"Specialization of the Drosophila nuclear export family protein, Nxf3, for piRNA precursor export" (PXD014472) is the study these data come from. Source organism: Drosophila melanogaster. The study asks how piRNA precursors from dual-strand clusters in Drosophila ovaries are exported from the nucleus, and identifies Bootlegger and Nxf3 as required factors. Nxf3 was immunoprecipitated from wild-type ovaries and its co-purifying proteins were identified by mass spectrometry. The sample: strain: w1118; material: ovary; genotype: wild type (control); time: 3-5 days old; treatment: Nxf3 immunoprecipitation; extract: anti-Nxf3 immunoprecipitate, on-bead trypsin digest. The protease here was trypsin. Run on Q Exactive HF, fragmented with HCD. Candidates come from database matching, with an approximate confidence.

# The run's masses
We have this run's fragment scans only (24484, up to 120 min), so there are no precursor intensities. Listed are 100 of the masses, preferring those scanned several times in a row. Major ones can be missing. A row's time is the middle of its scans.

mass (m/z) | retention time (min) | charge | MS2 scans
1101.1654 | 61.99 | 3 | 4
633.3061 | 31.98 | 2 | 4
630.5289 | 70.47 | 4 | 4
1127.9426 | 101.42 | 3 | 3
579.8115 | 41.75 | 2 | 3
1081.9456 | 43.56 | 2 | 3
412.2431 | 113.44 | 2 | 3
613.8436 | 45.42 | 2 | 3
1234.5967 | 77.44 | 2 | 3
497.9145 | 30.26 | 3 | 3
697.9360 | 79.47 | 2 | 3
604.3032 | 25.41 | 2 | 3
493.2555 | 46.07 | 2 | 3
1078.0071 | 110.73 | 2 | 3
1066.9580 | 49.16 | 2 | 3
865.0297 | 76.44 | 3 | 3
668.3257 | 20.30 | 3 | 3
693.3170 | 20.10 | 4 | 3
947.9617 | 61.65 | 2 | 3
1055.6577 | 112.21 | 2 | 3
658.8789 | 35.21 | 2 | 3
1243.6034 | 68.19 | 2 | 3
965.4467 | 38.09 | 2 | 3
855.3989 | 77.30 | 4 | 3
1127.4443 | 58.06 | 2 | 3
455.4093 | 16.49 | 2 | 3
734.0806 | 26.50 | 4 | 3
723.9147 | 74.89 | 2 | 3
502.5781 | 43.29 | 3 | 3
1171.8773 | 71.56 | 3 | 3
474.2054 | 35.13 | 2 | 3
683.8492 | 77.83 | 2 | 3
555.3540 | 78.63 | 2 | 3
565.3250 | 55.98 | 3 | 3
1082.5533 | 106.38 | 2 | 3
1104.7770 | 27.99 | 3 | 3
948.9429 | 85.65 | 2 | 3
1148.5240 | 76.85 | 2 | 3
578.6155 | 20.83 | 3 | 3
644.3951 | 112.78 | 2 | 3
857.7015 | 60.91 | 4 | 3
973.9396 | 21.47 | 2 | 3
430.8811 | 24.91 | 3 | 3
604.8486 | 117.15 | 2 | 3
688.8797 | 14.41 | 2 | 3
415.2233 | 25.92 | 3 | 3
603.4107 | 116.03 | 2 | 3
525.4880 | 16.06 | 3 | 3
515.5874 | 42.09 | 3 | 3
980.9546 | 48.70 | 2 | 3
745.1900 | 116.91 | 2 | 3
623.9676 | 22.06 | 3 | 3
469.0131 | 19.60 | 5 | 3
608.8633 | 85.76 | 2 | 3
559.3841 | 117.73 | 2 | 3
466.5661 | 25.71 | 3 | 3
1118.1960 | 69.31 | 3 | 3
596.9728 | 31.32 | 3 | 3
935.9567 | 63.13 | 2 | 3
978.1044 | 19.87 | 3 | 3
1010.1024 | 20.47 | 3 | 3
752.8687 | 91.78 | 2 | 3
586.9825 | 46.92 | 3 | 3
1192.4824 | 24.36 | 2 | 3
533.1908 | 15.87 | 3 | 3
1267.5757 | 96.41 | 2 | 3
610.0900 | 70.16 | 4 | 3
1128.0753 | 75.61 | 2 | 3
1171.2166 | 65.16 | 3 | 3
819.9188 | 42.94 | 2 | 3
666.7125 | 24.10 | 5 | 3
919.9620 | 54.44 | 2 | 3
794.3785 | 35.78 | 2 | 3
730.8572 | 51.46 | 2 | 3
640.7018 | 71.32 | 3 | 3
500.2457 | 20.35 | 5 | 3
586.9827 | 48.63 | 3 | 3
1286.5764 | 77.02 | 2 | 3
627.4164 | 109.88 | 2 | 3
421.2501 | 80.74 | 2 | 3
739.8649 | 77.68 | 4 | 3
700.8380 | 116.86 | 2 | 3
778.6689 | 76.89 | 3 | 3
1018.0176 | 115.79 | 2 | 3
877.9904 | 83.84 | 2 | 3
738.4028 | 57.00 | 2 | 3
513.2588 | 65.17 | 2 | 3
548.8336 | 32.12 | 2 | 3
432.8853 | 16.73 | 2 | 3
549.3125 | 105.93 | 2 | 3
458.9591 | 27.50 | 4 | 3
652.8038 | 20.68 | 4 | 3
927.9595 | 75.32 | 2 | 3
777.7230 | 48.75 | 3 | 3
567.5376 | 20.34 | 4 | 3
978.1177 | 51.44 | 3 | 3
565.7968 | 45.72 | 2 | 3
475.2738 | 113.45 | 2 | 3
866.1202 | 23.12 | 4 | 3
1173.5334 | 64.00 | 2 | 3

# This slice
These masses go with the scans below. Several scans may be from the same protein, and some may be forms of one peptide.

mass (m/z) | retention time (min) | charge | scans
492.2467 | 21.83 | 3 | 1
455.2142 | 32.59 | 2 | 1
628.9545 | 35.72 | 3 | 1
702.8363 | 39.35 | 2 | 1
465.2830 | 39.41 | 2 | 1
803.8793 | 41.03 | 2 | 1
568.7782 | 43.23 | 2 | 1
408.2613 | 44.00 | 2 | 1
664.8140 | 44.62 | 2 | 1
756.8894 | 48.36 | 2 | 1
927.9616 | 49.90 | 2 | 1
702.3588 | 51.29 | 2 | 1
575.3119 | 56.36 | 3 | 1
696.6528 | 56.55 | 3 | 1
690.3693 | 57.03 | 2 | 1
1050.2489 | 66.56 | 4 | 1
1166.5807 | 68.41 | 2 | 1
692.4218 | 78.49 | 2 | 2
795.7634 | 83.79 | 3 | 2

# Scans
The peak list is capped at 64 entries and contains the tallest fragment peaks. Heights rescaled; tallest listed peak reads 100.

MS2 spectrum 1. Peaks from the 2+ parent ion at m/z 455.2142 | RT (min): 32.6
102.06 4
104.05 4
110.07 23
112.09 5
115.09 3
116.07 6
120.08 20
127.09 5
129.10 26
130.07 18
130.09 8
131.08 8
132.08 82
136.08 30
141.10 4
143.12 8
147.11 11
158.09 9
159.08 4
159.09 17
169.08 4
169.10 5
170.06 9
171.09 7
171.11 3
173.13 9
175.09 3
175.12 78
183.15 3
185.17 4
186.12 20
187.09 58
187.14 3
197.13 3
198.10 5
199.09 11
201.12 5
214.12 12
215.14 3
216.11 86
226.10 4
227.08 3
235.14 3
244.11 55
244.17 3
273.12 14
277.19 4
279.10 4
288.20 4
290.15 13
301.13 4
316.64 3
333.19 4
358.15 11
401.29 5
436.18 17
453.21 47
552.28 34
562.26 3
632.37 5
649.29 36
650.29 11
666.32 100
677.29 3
Suggested sequence: GWNVYDR
ID confidence: secure
Source protein: Seipin (Seipin, Q9V3X4)
Matched peaks: {"666.32": "y5+", "216.11": "a2+", "175.12": "y1+", "244.11": "b2+", "453.21": "y3+", "649.29": "y5-NH3+", "552.28": "y4+", "136.08": "Imm-Y", "186.12": "internal NV-CO", "436.18": "y3-NH3+", "159.09": "Imm-W", "273.12": "y2-NH3+", "290.15": "y2+", "214.12": "internal NV", "358.15": "b3+", "158.09": "y1-NH3+", "112.09": "Imm-R-NH3", "301.13": "internal WN", "279.10": "internal YD", "226.10": "b2-H2O+"}

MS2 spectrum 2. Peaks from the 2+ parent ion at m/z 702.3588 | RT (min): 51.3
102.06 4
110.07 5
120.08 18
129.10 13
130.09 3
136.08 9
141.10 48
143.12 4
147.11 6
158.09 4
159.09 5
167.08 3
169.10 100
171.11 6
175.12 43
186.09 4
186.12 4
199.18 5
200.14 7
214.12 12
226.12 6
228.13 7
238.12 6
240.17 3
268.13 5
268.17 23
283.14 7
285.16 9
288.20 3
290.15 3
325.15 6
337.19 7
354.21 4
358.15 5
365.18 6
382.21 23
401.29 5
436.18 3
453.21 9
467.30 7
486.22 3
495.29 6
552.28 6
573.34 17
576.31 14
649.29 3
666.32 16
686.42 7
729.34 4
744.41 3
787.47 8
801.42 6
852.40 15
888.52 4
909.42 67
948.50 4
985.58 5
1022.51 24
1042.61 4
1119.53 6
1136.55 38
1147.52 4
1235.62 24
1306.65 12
Against scan 1, the neutral mass is about 494.29 Da heavier. The peaks in common include scan 1's y1+, y2+, y3+, y4+ and y5+.
Suggested sequence: PAVNLGWNVYDR
ID confidence: secure
Source protein: Seipin (Seipin, Q9V3X4)
Matched peaks: {"169.10": "b2+", "909.42": "y7+", "141.10": "a2+", "175.12": "y1+", "1136.55": "y9+", "1022.51": "y8+", "1235.62": "y10+", "268.17": "b3+", "382.21": "b4+", "666.32": "y5+", "852.40": "y6+", "1306.65": "y11+", "214.12": "internal VN", "285.16": "internal AVN", "453.21": "y3+", "136.08": "Imm-Y", "467.30": "a5+", "228.13": "internal NL", "200.14": "internal NL-CO", "171.11": "internal AV", "365.18": "b4-NH3+", "552.28": "y4+", "495.29": "b5+", "1119.53": "y9-NH3+", "159.09": "Imm-W", "358.15": "internal GWN", "354.21": "a4+", "186.12": "internal VN-CO", "158.09": "y1-NH3+", "143.12": "internal AV-CO", "290.15": "y2+", "649.29": "y5-NH3+", "240.17": "a3+"}

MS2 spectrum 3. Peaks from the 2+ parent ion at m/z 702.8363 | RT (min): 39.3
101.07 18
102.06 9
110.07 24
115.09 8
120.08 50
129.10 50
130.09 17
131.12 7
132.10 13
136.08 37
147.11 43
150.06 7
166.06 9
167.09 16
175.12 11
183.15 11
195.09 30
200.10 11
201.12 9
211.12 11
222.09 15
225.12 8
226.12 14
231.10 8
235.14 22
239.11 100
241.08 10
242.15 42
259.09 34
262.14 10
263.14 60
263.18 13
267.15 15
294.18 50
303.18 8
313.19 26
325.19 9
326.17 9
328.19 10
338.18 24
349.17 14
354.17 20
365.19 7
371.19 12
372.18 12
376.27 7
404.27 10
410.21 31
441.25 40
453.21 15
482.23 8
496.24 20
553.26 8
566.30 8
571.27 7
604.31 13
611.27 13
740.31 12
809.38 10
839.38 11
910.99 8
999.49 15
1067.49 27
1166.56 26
Suggested sequence: THVDIVEDFSDK
ID confidence: secure
Source protein: Uridine 5'-monophosphate synthase (r-l, Q01637)
Matched peaks: {"239.11": "b2+", "129.10": "y1-H2O+", "120.08": "Imm-F", "147.11": "y1+", "1067.49": "y9+", "1166.56": "y10+", "110.07": "Imm-H", "338.18": "b3+", "496.24": "y4+", "130.09": "y1-NH3+", "453.21": "b4+", "349.17": "y3+", "611.27": "y5+", "740.31": "y6+", "839.38": "y7+", "211.12": "a2+", "262.14": "y2+", "328.19": "internal VDI", "102.06": "Imm-E", "566.30": "b5+"}

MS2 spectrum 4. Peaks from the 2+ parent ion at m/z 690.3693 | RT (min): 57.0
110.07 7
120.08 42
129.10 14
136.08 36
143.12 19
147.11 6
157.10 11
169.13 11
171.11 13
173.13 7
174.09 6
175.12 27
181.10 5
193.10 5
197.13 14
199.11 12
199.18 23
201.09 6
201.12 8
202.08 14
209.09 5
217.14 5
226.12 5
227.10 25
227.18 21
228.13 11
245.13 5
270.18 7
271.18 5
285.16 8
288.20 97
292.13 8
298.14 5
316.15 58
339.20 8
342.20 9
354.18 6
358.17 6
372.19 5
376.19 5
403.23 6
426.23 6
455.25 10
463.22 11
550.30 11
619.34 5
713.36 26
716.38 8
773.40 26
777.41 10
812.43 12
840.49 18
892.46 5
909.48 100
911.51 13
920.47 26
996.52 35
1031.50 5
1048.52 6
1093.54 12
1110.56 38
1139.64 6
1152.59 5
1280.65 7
Suggested sequence: VGINSPVYFDLR
ID confidence: secure
Source protein: Uridine 5'-monophosphate synthase (r-l, Q01637)
Matched peaks: {"909.48": "y7+", "288.20": "y2+", "120.08": "Imm-F", "1110.56": "y9+", "136.08": "Imm-Y", "996.52": "y8+", "175.12": "y1+", "713.36": "y5+", "143.12": "internal GI-CO", "197.13": "internal PV", "202.08": "internal NS", "129.10": "a2+", "171.11": "internal GI", "812.43": "y6+", "1093.54": "y9-NH3+", "228.13": "internal IN", "157.10": "b2+", "550.30": "y4+", "169.13": "internal PV-CO", "455.25": "y7++", "285.16": "internal GIN", "270.18": "b3+", "1280.65": "y11+", "174.09": "internal NS-CO", "403.23": "y3+", "271.18": "y2-NH3+", "376.19": "internal FDL", "372.19": "internal GINS", "892.46": "y7-NH3+"}
Further peaks fit a co-eluting peptide: LIDFLSAGSTNLK [z=2] - y1+ 147.11, b2+ 227.18, b3+ 342.20, y6+ 619.34, y8+ 777.41, y11+ 1152.59

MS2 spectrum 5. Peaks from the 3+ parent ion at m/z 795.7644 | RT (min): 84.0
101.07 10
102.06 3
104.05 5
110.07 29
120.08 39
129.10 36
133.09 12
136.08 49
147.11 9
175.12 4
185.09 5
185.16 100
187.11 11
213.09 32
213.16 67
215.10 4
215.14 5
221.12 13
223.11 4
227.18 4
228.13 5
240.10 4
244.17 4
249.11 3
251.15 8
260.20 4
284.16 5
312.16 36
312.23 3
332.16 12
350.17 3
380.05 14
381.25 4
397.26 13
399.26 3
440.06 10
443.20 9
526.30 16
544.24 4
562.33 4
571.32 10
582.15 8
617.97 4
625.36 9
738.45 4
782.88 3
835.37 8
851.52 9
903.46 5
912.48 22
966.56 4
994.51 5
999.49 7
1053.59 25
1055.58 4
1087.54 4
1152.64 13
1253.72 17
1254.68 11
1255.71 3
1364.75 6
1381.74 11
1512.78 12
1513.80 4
Suggested sequence: VIVSYPDVMQTVSDLLVEHIK
ID confidence: secure
Source protein: Uridine 5'-monophosphate synthase (r-l, Q01637)
Matched peaks: {"185.16": "a2+", "213.16": "b2+", "136.08": "Imm-Y", "129.10": "y1-H2O+", "312.16": "internal PDV", "213.09": "internal PD", "110.07": "Imm-H", "1053.59": "y9+", "912.48": "y16++", "1253.72": "y11+", "526.30": "y4+", "397.26": "y3+", "1152.64": "y10+", "332.16": "internal VSY-H2O", "187.11": "internal VS", "101.07": "Imm-Q", "625.36": "y5+", "147.11": "y1+", "443.20": "internal PDVM", "851.52": "y7+", "251.15": "internal HI", "1364.75": "y12-NH3+", "185.09": "internal PD-CO", "104.05": "Imm-M", "381.25": "b4-H2O+", "738.45": "y6+", "562.33": "b5+", "260.20": "y2+", "215.10": "internal DV", "966.56": "y8+", "227.18": "internal LL", "350.17": "internal VSY", "399.26": "b4+", "312.23": "b3+", "102.06": "Imm-E"}

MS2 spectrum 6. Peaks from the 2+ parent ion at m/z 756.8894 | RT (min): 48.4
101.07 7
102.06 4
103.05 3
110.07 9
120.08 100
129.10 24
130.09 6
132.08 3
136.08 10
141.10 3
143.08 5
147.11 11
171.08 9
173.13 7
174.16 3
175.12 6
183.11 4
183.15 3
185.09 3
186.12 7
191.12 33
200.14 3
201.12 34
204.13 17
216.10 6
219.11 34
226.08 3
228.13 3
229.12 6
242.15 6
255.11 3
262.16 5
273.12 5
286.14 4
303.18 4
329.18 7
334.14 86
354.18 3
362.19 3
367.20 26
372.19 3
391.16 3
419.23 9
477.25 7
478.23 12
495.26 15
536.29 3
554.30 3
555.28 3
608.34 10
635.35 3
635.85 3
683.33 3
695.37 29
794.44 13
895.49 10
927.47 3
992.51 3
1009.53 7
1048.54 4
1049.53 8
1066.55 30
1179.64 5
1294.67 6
Suggested sequence: FADIGNTVSLQYGK
ID confidence: secure
Source protein: Uridine 5'-monophosphate synthase (r-l, Q01637)
Matched peaks: {"120.08": "Imm-F", "334.14": "b3+", "219.11": "b2+", "201.12": "internal TV", "191.12": "a2+", "1066.55": "y10+", "695.37": "y6+", "367.20": "y3+", "129.10": "y1-H2O+", "204.13": "y2+", "495.26": "y4+", "794.44": "y7+", "478.23": "y4-NH3+", "147.11": "y1+", "608.34": "y5+", "136.08": "Imm-Y", "895.49": "y8+", "1049.53": "y10-NH3+", "186.12": "y2-H2O+", "173.13": "internal TV-CO", "1009.53": "y9+", "477.25": "y4-H2O+", "101.07": "Imm-Q", "329.18": "internal SLQ", "130.09": "y1-NH3+", "242.15": "internal LQ", "229.12": "internal DI", "1294.67": "y12+", "216.10": "internal NT", "1179.64": "y11+", "273.12": "internal GNT", "183.11": "internal TV-H2O", "286.14": "internal DIG", "1048.54": "y10-H2O+", "255.11": "internal GNT-H2O", "372.19": "internal GNTV", "992.51": "y9-NH3+"}

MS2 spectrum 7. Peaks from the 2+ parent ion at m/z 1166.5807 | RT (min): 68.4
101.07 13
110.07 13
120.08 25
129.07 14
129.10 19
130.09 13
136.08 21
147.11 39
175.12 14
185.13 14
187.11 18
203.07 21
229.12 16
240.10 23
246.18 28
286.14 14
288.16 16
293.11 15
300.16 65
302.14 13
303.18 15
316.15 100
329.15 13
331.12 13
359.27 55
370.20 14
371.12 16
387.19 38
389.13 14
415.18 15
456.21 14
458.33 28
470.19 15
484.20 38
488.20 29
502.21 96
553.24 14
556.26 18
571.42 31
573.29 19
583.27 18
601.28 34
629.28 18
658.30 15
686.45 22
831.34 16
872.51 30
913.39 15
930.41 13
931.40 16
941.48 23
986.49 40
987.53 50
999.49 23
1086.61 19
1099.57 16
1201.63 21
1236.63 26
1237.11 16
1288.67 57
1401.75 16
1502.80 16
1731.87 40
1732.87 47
Suggested sequence: SDIADVGGDTLSDVDADDLVLVK
ID confidence: secure
Source protein: Seipin (Seipin, Q9V3X4)
Matched peaks: {"316.15": "b3+", "502.21": "b5+", "300.16": "internal DIA", "1288.67": "y12+", "359.27": "y3+", "1732.87": "y17+ isotope", "1731.87": "y17+", "147.11": "y1+", "484.20": "b5-H2O+", "387.19": "b4+", "601.28": "b6+", "571.42": "y5+", "872.51": "y8+", "246.18": "y2+", "458.33": "y4+", "686.45": "y6+", "1201.63": "y11+", "203.07": "b2+", "573.29": "a6+", "1086.61": "y10+", "129.10": "y1-H2O+", "583.27": "b6-H2O+", "931.40": "b10+", "1401.75": "y13+", "229.12": "internal DI", "288.16": "a3+", "1502.80": "y14+", "658.30": "b7+", "913.39": "b10-H2O+", "286.14": "internal ADV", "185.13": "internal IA", "130.09": "y1-NH3+", "329.15": "internal DVGG", "302.14": "internal SDV", "331.12": "internal GGDT"}

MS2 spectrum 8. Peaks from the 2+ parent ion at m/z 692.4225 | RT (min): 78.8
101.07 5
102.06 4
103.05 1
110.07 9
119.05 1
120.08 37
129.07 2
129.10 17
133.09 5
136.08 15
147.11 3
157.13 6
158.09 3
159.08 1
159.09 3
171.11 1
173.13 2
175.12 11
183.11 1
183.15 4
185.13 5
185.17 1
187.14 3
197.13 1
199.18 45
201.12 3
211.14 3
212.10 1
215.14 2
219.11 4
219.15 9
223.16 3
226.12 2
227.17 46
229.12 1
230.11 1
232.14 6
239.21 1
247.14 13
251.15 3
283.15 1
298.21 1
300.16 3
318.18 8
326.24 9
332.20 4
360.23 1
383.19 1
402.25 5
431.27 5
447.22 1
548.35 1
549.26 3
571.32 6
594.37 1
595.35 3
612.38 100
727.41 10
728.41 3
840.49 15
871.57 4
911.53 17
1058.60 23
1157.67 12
Suggested sequence: LIVFALDPLGLGR
ID confidence: secure
Source protein: Seipin (Seipin, Q9V3X4)
Matched peaks: {"612.38": "y6+", "227.17": "b2+", "199.18": "a2+", "120.08": "Imm-F", "1058.60": "y10+", "911.53": "y9+", "840.49": "y8+", "247.14": "internal VF", "1157.67": "y11+", "175.12": "y1+", "727.41": "y7+", "219.15": "internal VF-CO", "326.24": "b3+", "318.18": "internal VFA", "232.14": "y2+", "157.13": "internal AL-CO", "431.27": "internal IVFA", "185.13": "internal AL", "402.25": "y4+", "219.11": "internal FA", "332.20": "internal FAL", "183.15": "internal PL-CO", "595.35": "y6-NH3+", "158.09": "y1-NH3+", "201.12": "internal LD-CO", "211.14": "internal PL", "300.16": "internal ALD", "171.11": "internal LG", "383.19": "internal DPLG", "229.12": "internal LD", "447.22": "internal FALD", "360.23": "internal IVF"}

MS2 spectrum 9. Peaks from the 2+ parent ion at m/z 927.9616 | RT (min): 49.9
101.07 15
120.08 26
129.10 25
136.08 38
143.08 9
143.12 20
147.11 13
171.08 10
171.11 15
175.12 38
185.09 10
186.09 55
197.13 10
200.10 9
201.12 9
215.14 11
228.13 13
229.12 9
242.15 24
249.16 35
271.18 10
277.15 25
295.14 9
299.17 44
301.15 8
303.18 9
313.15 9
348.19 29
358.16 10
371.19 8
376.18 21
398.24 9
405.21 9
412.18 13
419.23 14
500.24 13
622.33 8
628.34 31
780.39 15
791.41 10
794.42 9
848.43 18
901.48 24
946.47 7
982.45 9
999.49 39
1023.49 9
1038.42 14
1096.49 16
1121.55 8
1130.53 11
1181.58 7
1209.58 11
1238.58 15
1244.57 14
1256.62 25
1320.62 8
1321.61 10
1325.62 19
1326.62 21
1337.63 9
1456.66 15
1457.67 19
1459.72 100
Suggested sequence: YIAAVQINSDGTFVGGDK
ID confidence: probable
Source protein: Uridine 5'-monophosphate synthase (r-l, Q01637)
Matched peaks: {"299.17": "internal AVQ", "136.08": "Imm-Y", "249.16": "a2+", "628.34": "b6-H2O+", "348.19": "b3+", "120.08": "Imm-F", "277.15": "b2+", "129.10": "y1-H2O+", "242.15": "internal AAV", "376.18": "y4+", "1096.49": "y11+", "780.39": "y8+", "101.07": "Imm-Q", "419.23": "b4+", "147.11": "y1+", "1209.58": "y12+", "982.45": "y10+", "405.21": "internal GTFV", "1337.63": "y13+", "1320.62": "y13-NH3+", "301.15": "y3-H2O+", "622.33": "y6+"}

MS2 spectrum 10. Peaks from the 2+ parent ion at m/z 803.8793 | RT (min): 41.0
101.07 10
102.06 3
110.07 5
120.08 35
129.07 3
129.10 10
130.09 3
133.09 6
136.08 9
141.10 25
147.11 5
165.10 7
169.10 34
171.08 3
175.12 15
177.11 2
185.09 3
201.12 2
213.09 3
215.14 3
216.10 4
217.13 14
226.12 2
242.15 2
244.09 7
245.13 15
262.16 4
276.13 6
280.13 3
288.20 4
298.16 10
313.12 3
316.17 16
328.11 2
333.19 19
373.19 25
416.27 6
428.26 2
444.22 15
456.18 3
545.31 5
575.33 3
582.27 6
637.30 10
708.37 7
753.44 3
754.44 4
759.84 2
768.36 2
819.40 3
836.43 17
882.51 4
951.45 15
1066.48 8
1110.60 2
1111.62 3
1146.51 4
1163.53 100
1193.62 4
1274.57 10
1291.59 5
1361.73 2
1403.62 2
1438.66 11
Suggested sequence: APFQPDDQYEQLR
ID confidence: secure
Source protein: SD01637p (Paip1, Q7K581)
Matched peaks: {"1163.53": "y9+", "120.08": "Imm-F", "169.10": "b2+", "141.10": "a2+", "373.19": "internal PFQ", "836.43": "y6+", "316.17": "b3+", "175.12": "y1+", "444.22": "b4+", "245.13": "internal PF", "951.45": "y7+", "217.13": "internal PF-CO", "1438.66": "y11+", "1274.57": "y10-NH3+", "101.07": "Imm-Q", "637.30": "y10-H2O++", "298.16": "b3-H2O+", "136.08": "Imm-Y", "1066.48": "y8+", "244.09": "internal DQ", "708.37": "y5+", "276.13": "internal FQ", "582.27": "y9++", "1291.59": "y10+", "545.31": "y4+", "216.10": "internal DQ-CO", "288.20": "y2+", "1146.51": "y9-NH3+", "819.40": "y6-NH3+", "213.09": "internal PD", "456.18": "internal QPDD", "102.06": "Imm-E", "185.09": "internal PD-CO", "328.11": "internal PDD", "759.84": "y12-NH3++", "242.15": "internal QL", "768.36": "y12++", "226.12": "internal QP"}

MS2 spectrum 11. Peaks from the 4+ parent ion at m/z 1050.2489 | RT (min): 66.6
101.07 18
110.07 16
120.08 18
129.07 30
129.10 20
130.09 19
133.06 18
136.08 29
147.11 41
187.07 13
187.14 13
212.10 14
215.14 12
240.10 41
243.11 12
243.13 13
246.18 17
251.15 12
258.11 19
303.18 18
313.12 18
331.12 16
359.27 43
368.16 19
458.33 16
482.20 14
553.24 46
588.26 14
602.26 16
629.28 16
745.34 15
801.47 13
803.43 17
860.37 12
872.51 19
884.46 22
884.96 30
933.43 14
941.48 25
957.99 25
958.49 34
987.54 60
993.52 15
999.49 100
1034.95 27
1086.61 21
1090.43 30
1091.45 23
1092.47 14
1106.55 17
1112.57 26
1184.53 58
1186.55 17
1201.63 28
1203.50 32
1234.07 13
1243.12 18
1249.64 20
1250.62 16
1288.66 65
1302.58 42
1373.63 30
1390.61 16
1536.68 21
Relative to scan 7, the neutral mass is about 1865.82 Da heavier. The peaks in common include that scan's y1+, y2+, y3+, y4+, y8+, y10+, y11+ and y12+.
Suggested sequence: ASSLRDDDDDLVAYSDKSDIADVGGDTLSDVDADDLVLVK
ID confidence: secure
Source protein: Seipin (Seipin, Q9V3X4)
Matched peaks: {"1288.66": "y12+", "987.54": "y9+", "1184.53": "b22++", "359.27": "y3+", "1302.58": "b12+", "147.11": "y1+", "1373.63": "b13+", "1090.43": "b10+", "136.08": "Imm-Y", "1201.63": "y11+", "1034.95": "b19++", "1536.68": "b14+", "1086.61": "y10+", "129.10": "y1-H2O+", "130.09": "y1-NH3+", "872.51": "y8+", "246.18": "y2+", "458.33": "y4+", "331.12": "internal GGDT", "1390.61": "b27-NH3++", "602.26": "b11++", "1234.07": "b23++", "187.07": "internal AD", "801.47": "y7+", "187.14": "internal TL-CO", "860.37": "b8+", "215.14": "internal TL"}

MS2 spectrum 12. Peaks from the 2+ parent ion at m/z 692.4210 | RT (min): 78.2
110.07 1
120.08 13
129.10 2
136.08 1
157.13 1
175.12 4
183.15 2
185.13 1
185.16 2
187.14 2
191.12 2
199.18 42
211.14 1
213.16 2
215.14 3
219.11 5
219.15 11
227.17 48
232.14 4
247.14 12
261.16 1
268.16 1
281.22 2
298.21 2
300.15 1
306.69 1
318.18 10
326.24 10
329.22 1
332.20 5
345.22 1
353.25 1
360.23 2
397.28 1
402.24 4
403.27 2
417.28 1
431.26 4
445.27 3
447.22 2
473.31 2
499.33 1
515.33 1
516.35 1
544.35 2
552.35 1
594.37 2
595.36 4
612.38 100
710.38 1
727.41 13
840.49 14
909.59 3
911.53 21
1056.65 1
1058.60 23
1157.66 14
The same precursor as scan 8. Recurring here: that scan's y2+, y4+, y6+, y7+, y8+, y9+, y10+ and y11+.
Suggested sequence: LIVFALDPLGLGR
ID confidence: secure
Source protein: Seipin (Seipin, Q9V3X4)
Matched peaks: {"612.38": "y6+", "227.17": "b2+", "199.18": "a2+", "1058.60": "y10+", "911.53": "y9+", "1157.66": "y11+", "840.49": "y8+", "727.41": "y7+", "120.08": "Imm-F", "247.14": "internal VF", "219.15": "internal VF-CO", "326.24": "b3+", "318.18": "internal VFA", "332.20": "internal FAL", "219.11": "internal FA", "175.12": "y1+", "431.26": "internal IVFA", "595.36": "y6-NH3+", "232.14": "y2+", "402.24": "y4+", "360.23": "internal IVF", "191.12": "internal FA-CO", "213.16": "internal IV", "447.22": "internal FALD", "544.35": "b5+", "185.16": "internal IV-CO", "183.15": "internal PL-CO", "473.31": "b4+", "185.13": "internal AL", "268.16": "internal PLG", "300.15": "internal ALD", "516.35": "a5+", "306.69": "y6++", "211.14": "internal PL", "157.13": "internal AL-CO", "710.38": "y7-NH3+", "515.33": "y5+", "345.22": "y3+"}

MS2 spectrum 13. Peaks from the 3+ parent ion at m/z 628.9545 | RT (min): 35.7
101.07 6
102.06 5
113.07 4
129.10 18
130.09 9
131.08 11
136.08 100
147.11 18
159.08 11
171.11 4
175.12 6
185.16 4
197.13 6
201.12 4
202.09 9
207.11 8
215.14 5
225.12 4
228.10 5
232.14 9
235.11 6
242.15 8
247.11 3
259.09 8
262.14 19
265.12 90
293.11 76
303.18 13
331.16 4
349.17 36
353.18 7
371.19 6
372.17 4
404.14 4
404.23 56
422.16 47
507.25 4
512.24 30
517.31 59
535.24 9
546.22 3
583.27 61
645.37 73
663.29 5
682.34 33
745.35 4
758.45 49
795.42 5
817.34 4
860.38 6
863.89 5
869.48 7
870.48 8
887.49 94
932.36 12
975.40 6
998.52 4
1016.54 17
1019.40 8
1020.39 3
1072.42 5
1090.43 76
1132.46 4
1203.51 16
Compared with scan 11, the neutral mass is about 2313.12 Da lighter. Recurring here: scan 11's b8+, b10+ and y1+.
Suggested sequence: ASSLRDDDDDLVAYSDK
ID confidence: secure
Source protein: Seipin (Seipin, Q9V3X4)
Matched peaks: {"136.08": "Imm-Y", "1090.43": "b10+", "583.27": "y5+", "349.17": "y3+", "682.34": "y6+", "512.24": "y4+", "262.14": "y2+", "129.10": "y1-H2O+", "147.11": "y1+", "1203.51": "b11+", "159.08": "b2+", "131.08": "a2+", "130.09": "y1-NH3+", "975.40": "b9+", "860.38": "b8+", "863.89": "y15++", "795.42": "y7+", "1072.42": "b10-H2O+", "228.10": "b3-H2O+", "745.35": "b7+", "331.16": "y3-H2O+"}

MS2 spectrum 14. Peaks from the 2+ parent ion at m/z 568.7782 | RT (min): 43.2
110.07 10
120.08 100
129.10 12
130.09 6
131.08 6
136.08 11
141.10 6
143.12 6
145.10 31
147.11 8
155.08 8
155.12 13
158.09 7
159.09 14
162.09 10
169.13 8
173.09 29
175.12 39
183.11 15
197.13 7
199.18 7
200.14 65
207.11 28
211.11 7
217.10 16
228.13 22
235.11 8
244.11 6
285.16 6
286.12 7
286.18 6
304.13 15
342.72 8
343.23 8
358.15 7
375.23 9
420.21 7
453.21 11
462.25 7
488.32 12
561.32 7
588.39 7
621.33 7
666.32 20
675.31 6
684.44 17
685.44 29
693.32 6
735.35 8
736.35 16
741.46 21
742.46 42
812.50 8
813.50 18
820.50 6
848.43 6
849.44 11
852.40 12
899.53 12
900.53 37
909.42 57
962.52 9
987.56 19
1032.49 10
Relative to scan 1, the neutral mass is about 227.13 Da heavier. The peaks in common include that scan's y1+, y3+ and y5+.
Suggested sequence: NLGWNVYDR
ID confidence: secure
Source protein: Seipin (Seipin, Q9V3X4)
Matched peaks: {"200.14": "a2+", "909.42": "y7+", "175.12": "y1+", "228.13": "b2+", "666.32": "y5+", "159.09": "Imm-W", "852.40": "y6+", "453.21": "y3+", "136.08": "Imm-Y", "211.11": "b2-NH3+", "358.15": "internal GWN", "158.09": "y1-NH3+", "285.16": "b3+"}

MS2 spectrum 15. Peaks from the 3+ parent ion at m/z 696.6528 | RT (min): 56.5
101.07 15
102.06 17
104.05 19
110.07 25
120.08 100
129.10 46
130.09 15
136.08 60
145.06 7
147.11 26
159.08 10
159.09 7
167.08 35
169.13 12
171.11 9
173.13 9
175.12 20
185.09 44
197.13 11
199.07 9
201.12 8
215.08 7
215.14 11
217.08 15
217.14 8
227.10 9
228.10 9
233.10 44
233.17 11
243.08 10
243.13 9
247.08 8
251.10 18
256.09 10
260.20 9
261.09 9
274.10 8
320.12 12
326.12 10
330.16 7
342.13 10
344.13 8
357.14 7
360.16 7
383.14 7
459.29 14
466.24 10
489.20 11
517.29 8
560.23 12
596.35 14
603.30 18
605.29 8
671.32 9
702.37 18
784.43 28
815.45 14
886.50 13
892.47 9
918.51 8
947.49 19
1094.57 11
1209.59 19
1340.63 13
Suggested sequence: EMTGSELMDFYSTHAQLK
ID confidence: secure
Source protein: Phenylalanine--tRNA ligase beta subunit (beta-PheRS, Q9VCA5)
Matched peaks: {"120.08": "Imm-F", "136.08": "Imm-Y", "129.10": "y1-H2O+", "233.10": "a2+", "784.43": "y7+", "147.11": "y1+", "110.07": "Imm-H", "1209.59": "y10+", "947.49": "y8+", "104.05": "Imm-M", "251.10": "internal YS", "102.06": "a1+", "130.09": "y1-NH3+", "101.07": "Imm-Q", "217.08": "internal SE", "596.35": "y5+", "459.29": "y4+", "1340.63": "y11+", "215.14": "internal EL-CO", "1094.57": "y9+", "159.08": "internal TG", "243.08": "b2-H2O+", "199.07": "internal SE-H2O", "243.13": "internal EL", "261.09": "b2+", "260.20": "y2+", "605.29": "y10++", "344.13": "b3-H2O+", "247.08": "internal MD", "330.16": "internal SEL", "145.06": "internal GS", "360.16": "internal LMD"}

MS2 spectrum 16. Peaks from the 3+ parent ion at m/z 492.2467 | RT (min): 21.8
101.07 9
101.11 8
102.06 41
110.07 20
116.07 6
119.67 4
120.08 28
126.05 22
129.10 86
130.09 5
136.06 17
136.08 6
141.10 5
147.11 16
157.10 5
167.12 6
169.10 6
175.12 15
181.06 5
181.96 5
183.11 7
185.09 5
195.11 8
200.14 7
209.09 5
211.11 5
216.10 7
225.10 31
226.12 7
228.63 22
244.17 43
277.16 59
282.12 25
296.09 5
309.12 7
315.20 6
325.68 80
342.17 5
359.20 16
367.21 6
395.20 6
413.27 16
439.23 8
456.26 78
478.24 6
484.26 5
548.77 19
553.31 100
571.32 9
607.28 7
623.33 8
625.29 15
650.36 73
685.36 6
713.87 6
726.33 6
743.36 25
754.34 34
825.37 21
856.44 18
Suggested sequence: SHGLTEEAPPPPSR
ID confidence: secure
Source protein: PNUTSDm protein (PNUTS, Q70HU3)
Matched peaks: {"553.31": "y5+", "325.68": "y6++", "456.26": "y4+", "650.36": "y6+", "277.16": "y5++", "102.06": "Imm-E", "754.34": "b7+", "225.10": "b2+", "282.12": "b3+", "228.63": "y4++", "825.37": "b8+", "110.07": "Imm-H", "359.20": "y3+", "175.12": "y1+", "625.29": "b6+", "195.11": "internal PP", "439.23": "y4-NH3+", "607.28": "b6-H2O+", "367.21": "a4+", "478.24": "b5-H2O+", "167.12": "internal PP-CO", "169.10": "internal AP", "395.20": "b4+", "141.10": "internal AP-CO", "157.10": "internal PS-CO", "342.17": "y3-NH3+", "185.09": "internal PS"}

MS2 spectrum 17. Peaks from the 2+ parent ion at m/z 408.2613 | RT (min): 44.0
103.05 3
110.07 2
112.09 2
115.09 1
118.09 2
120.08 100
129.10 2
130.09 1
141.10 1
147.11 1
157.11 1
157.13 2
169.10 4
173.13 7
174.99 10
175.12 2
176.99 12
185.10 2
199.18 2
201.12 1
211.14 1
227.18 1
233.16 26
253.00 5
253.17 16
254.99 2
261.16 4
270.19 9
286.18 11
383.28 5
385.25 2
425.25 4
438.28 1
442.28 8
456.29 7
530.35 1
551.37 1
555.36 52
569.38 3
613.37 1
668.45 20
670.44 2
Suggested sequence: FLIRPAV
ID confidence: secure
Source protein: Seipin (Seipin, Q9V3X4)
Matched peaks: {"120.08": "Imm-F", "555.36": "y5+", "233.16": "a2+", "668.45": "y6+", "286.18": "y3+", "270.19": "internal IR", "442.28": "y4+", "383.28": "internal LIR", "261.16": "b2+", "169.10": "internal PA", "425.25": "y4-NH3+", "199.18": "internal LI-CO", "112.09": "Imm-R-NH3", "118.09": "y1+", "141.10": "internal PA-CO", "438.28": "internal IRPA", "227.18": "internal LI", "530.35": "b4+"}

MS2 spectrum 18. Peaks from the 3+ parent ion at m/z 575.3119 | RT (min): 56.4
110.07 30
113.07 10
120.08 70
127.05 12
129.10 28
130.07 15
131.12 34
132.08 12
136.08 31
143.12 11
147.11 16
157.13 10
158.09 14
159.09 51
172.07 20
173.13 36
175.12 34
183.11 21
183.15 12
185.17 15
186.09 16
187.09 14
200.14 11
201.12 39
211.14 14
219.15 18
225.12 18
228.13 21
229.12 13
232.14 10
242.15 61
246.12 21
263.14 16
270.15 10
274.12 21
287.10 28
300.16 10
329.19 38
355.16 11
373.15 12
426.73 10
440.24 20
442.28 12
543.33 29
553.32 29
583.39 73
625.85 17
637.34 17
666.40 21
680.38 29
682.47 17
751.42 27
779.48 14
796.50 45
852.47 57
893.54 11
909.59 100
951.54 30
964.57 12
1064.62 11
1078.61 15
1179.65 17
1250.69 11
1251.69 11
Suggested sequence: ISSWADLVTAHTLPGR
ID confidence: secure
Source protein: Uridine 5'-monophosphate synthase (r-l, Q01637)
Matched peaks: {"852.47": "y8+", "159.09": "Imm-W", "201.12": "b2+", "329.19": "y3+", "173.13": "a2+", "175.12": "y1+", "951.54": "y9+", "110.07": "Imm-H", "543.33": "y5+", "680.38": "y6+", "751.42": "y7+", "183.11": "b2-H2O+", "1179.65": "y11+", "625.85": "y12++", "158.09": "y1-NH3+", "442.28": "y4+", "373.15": "internal WAD", "1064.62": "y10+", "1251.69": "y12+ isotope", "1250.69": "y12+", "426.73": "y8++", "232.14": "y2+", "300.16": "internal ADL", "270.15": "b3-H2O+"}

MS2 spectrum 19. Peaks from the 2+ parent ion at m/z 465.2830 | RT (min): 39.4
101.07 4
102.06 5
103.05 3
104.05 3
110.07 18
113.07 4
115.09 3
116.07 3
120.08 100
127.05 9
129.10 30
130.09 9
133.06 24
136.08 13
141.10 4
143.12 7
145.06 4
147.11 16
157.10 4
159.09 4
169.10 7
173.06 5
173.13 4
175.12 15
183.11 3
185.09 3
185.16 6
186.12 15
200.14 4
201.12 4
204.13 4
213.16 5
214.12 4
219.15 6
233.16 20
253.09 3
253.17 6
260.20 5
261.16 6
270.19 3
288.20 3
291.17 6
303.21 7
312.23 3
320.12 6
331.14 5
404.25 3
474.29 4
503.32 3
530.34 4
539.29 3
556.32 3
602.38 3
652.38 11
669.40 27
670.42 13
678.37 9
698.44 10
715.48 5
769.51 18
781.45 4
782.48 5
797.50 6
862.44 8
Relative to scan 17, this peptide measures about 114.04 Da heavier. The peaks in common include that scan's b2+ and b4+. Moved by the same mass: scan 17's y4+ to 556.32 (y5+ here), y5+ to 669.40 (y6+ here), y6+ to 782.48 (y7+ here).
Suggested sequence: FLIRPAVN
ID confidence: secure
Source protein: Seipin (Seipin, Q9V3X4)
Matched peaks: {"120.08": "Imm-F", "669.40": "y6+", "133.06": "y1+", "233.16": "a2+", "769.51": "a7+", "652.38": "y6-NH3+", "698.44": "b6+", "261.16": "b2+", "797.50": "b7+", "782.48": "y7+", "530.34": "b4+", "214.12": "y2-H2O+", "556.32": "y5+", "539.29": "y5-NH3+"}

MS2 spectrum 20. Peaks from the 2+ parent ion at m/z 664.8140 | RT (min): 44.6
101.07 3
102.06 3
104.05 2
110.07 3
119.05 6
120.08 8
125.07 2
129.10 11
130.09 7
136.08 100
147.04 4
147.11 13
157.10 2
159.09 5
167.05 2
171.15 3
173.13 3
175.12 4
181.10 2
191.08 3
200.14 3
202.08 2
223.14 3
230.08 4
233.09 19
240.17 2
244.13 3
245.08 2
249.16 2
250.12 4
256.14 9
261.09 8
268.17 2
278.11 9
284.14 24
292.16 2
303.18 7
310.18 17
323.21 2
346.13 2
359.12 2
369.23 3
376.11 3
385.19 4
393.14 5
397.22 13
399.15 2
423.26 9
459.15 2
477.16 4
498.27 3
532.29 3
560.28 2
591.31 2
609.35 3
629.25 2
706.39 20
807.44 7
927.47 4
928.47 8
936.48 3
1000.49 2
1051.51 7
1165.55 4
Suggested sequence: YNDETPWIYK
ID confidence: secure
Source protein: ATP-binding cassette sub-family F member 2 (Dmel\CG9281, Q9VXR5)
Matched peaks: {"136.08": "Imm-Y", "284.14": "internal PW", "706.39": "y5+", "310.18": "y2+", "397.22": "internal PWI", "147.11": "y1+", "129.10": "y1-H2O+", "256.14": "internal PW-CO", "423.26": "y3+", "278.11": "b2+", "261.09": "b2-NH3+", "1051.51": "y8+", "807.44": "y6+", "130.09": "y1-NH3+", "159.09": "Imm-W", "393.14": "b3+", "230.08": "internal ND", "385.19": "internal TPW", "250.12": "a2+", "1165.55": "y9+", "498.27": "internal TPWI", "376.11": "b3-NH3+", "102.06": "Imm-E", "936.48": "y7+", "292.16": "y2-H2O+", "346.13": "internal DET", "560.28": "internal PWIY", "245.08": "internal DE", "359.12": "internal NDE"}

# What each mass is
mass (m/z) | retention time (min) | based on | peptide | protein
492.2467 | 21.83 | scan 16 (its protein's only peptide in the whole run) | SHGLTEEAPPPPSR | PNUTS (rests on one peptide)
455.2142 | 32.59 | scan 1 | GWNVYDR | Seipin
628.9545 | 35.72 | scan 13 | ASSLRDDDDDLVAYSDK | Seipin
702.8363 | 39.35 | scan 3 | THVDIVEDFSDK | r-l
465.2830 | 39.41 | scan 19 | FLIRPAVN | Seipin
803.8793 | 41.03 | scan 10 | APFQPDDQYEQLR | Paip1
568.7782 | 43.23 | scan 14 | NLGWNVYDR | Seipin
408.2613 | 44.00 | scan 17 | FLIRPAV | Seipin
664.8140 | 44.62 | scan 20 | YNDETPWIYK | ATP-binding cassette sub-family F member 2 (Q9VXR5)
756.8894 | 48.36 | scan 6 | FADIGNTVSLQYGK | r-l
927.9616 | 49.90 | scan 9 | YIAAVQINSDGTFVGGDK | r-l
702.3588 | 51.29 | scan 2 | PAVNLGWNVYDR | Seipin
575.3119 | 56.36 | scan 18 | ISSWADLVTAHTLPGR | r-l
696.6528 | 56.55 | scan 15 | EMTGSELMDFYSTHAQLK | beta-PheRS
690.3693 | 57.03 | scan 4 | VGINSPVYFDLR | r-l
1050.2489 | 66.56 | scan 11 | ASSLRDDDDDLVAYSDKSDIADVGGDTLSDVDADDLVLVK | Seipin
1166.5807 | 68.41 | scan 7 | SDIADVGGDTLSDVDADDLVLVK | Seipin
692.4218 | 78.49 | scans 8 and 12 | LIVFALDPLGLGR | Seipin
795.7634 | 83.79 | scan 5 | VIVSYPDVMQTVSDLLVEHIK | r-l

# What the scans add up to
- Scans 1, 2, 7, 8, 11, 12, 13, 14, 17 and 19: 9 peptides of Seipin (Seipin, Q9V3X4). These scans cover residues 7-19, 21-36 and 306-345 of its 370 residues.
- Scans 3, 4, 5, 6, 9 and 18: 6 peptides of Uridine 5'-monophosphate synthase (r-l, Q01637). These scans cover residues 31-63, 201-218, 288-299, 321-334 and 339-354 of its 493 residues.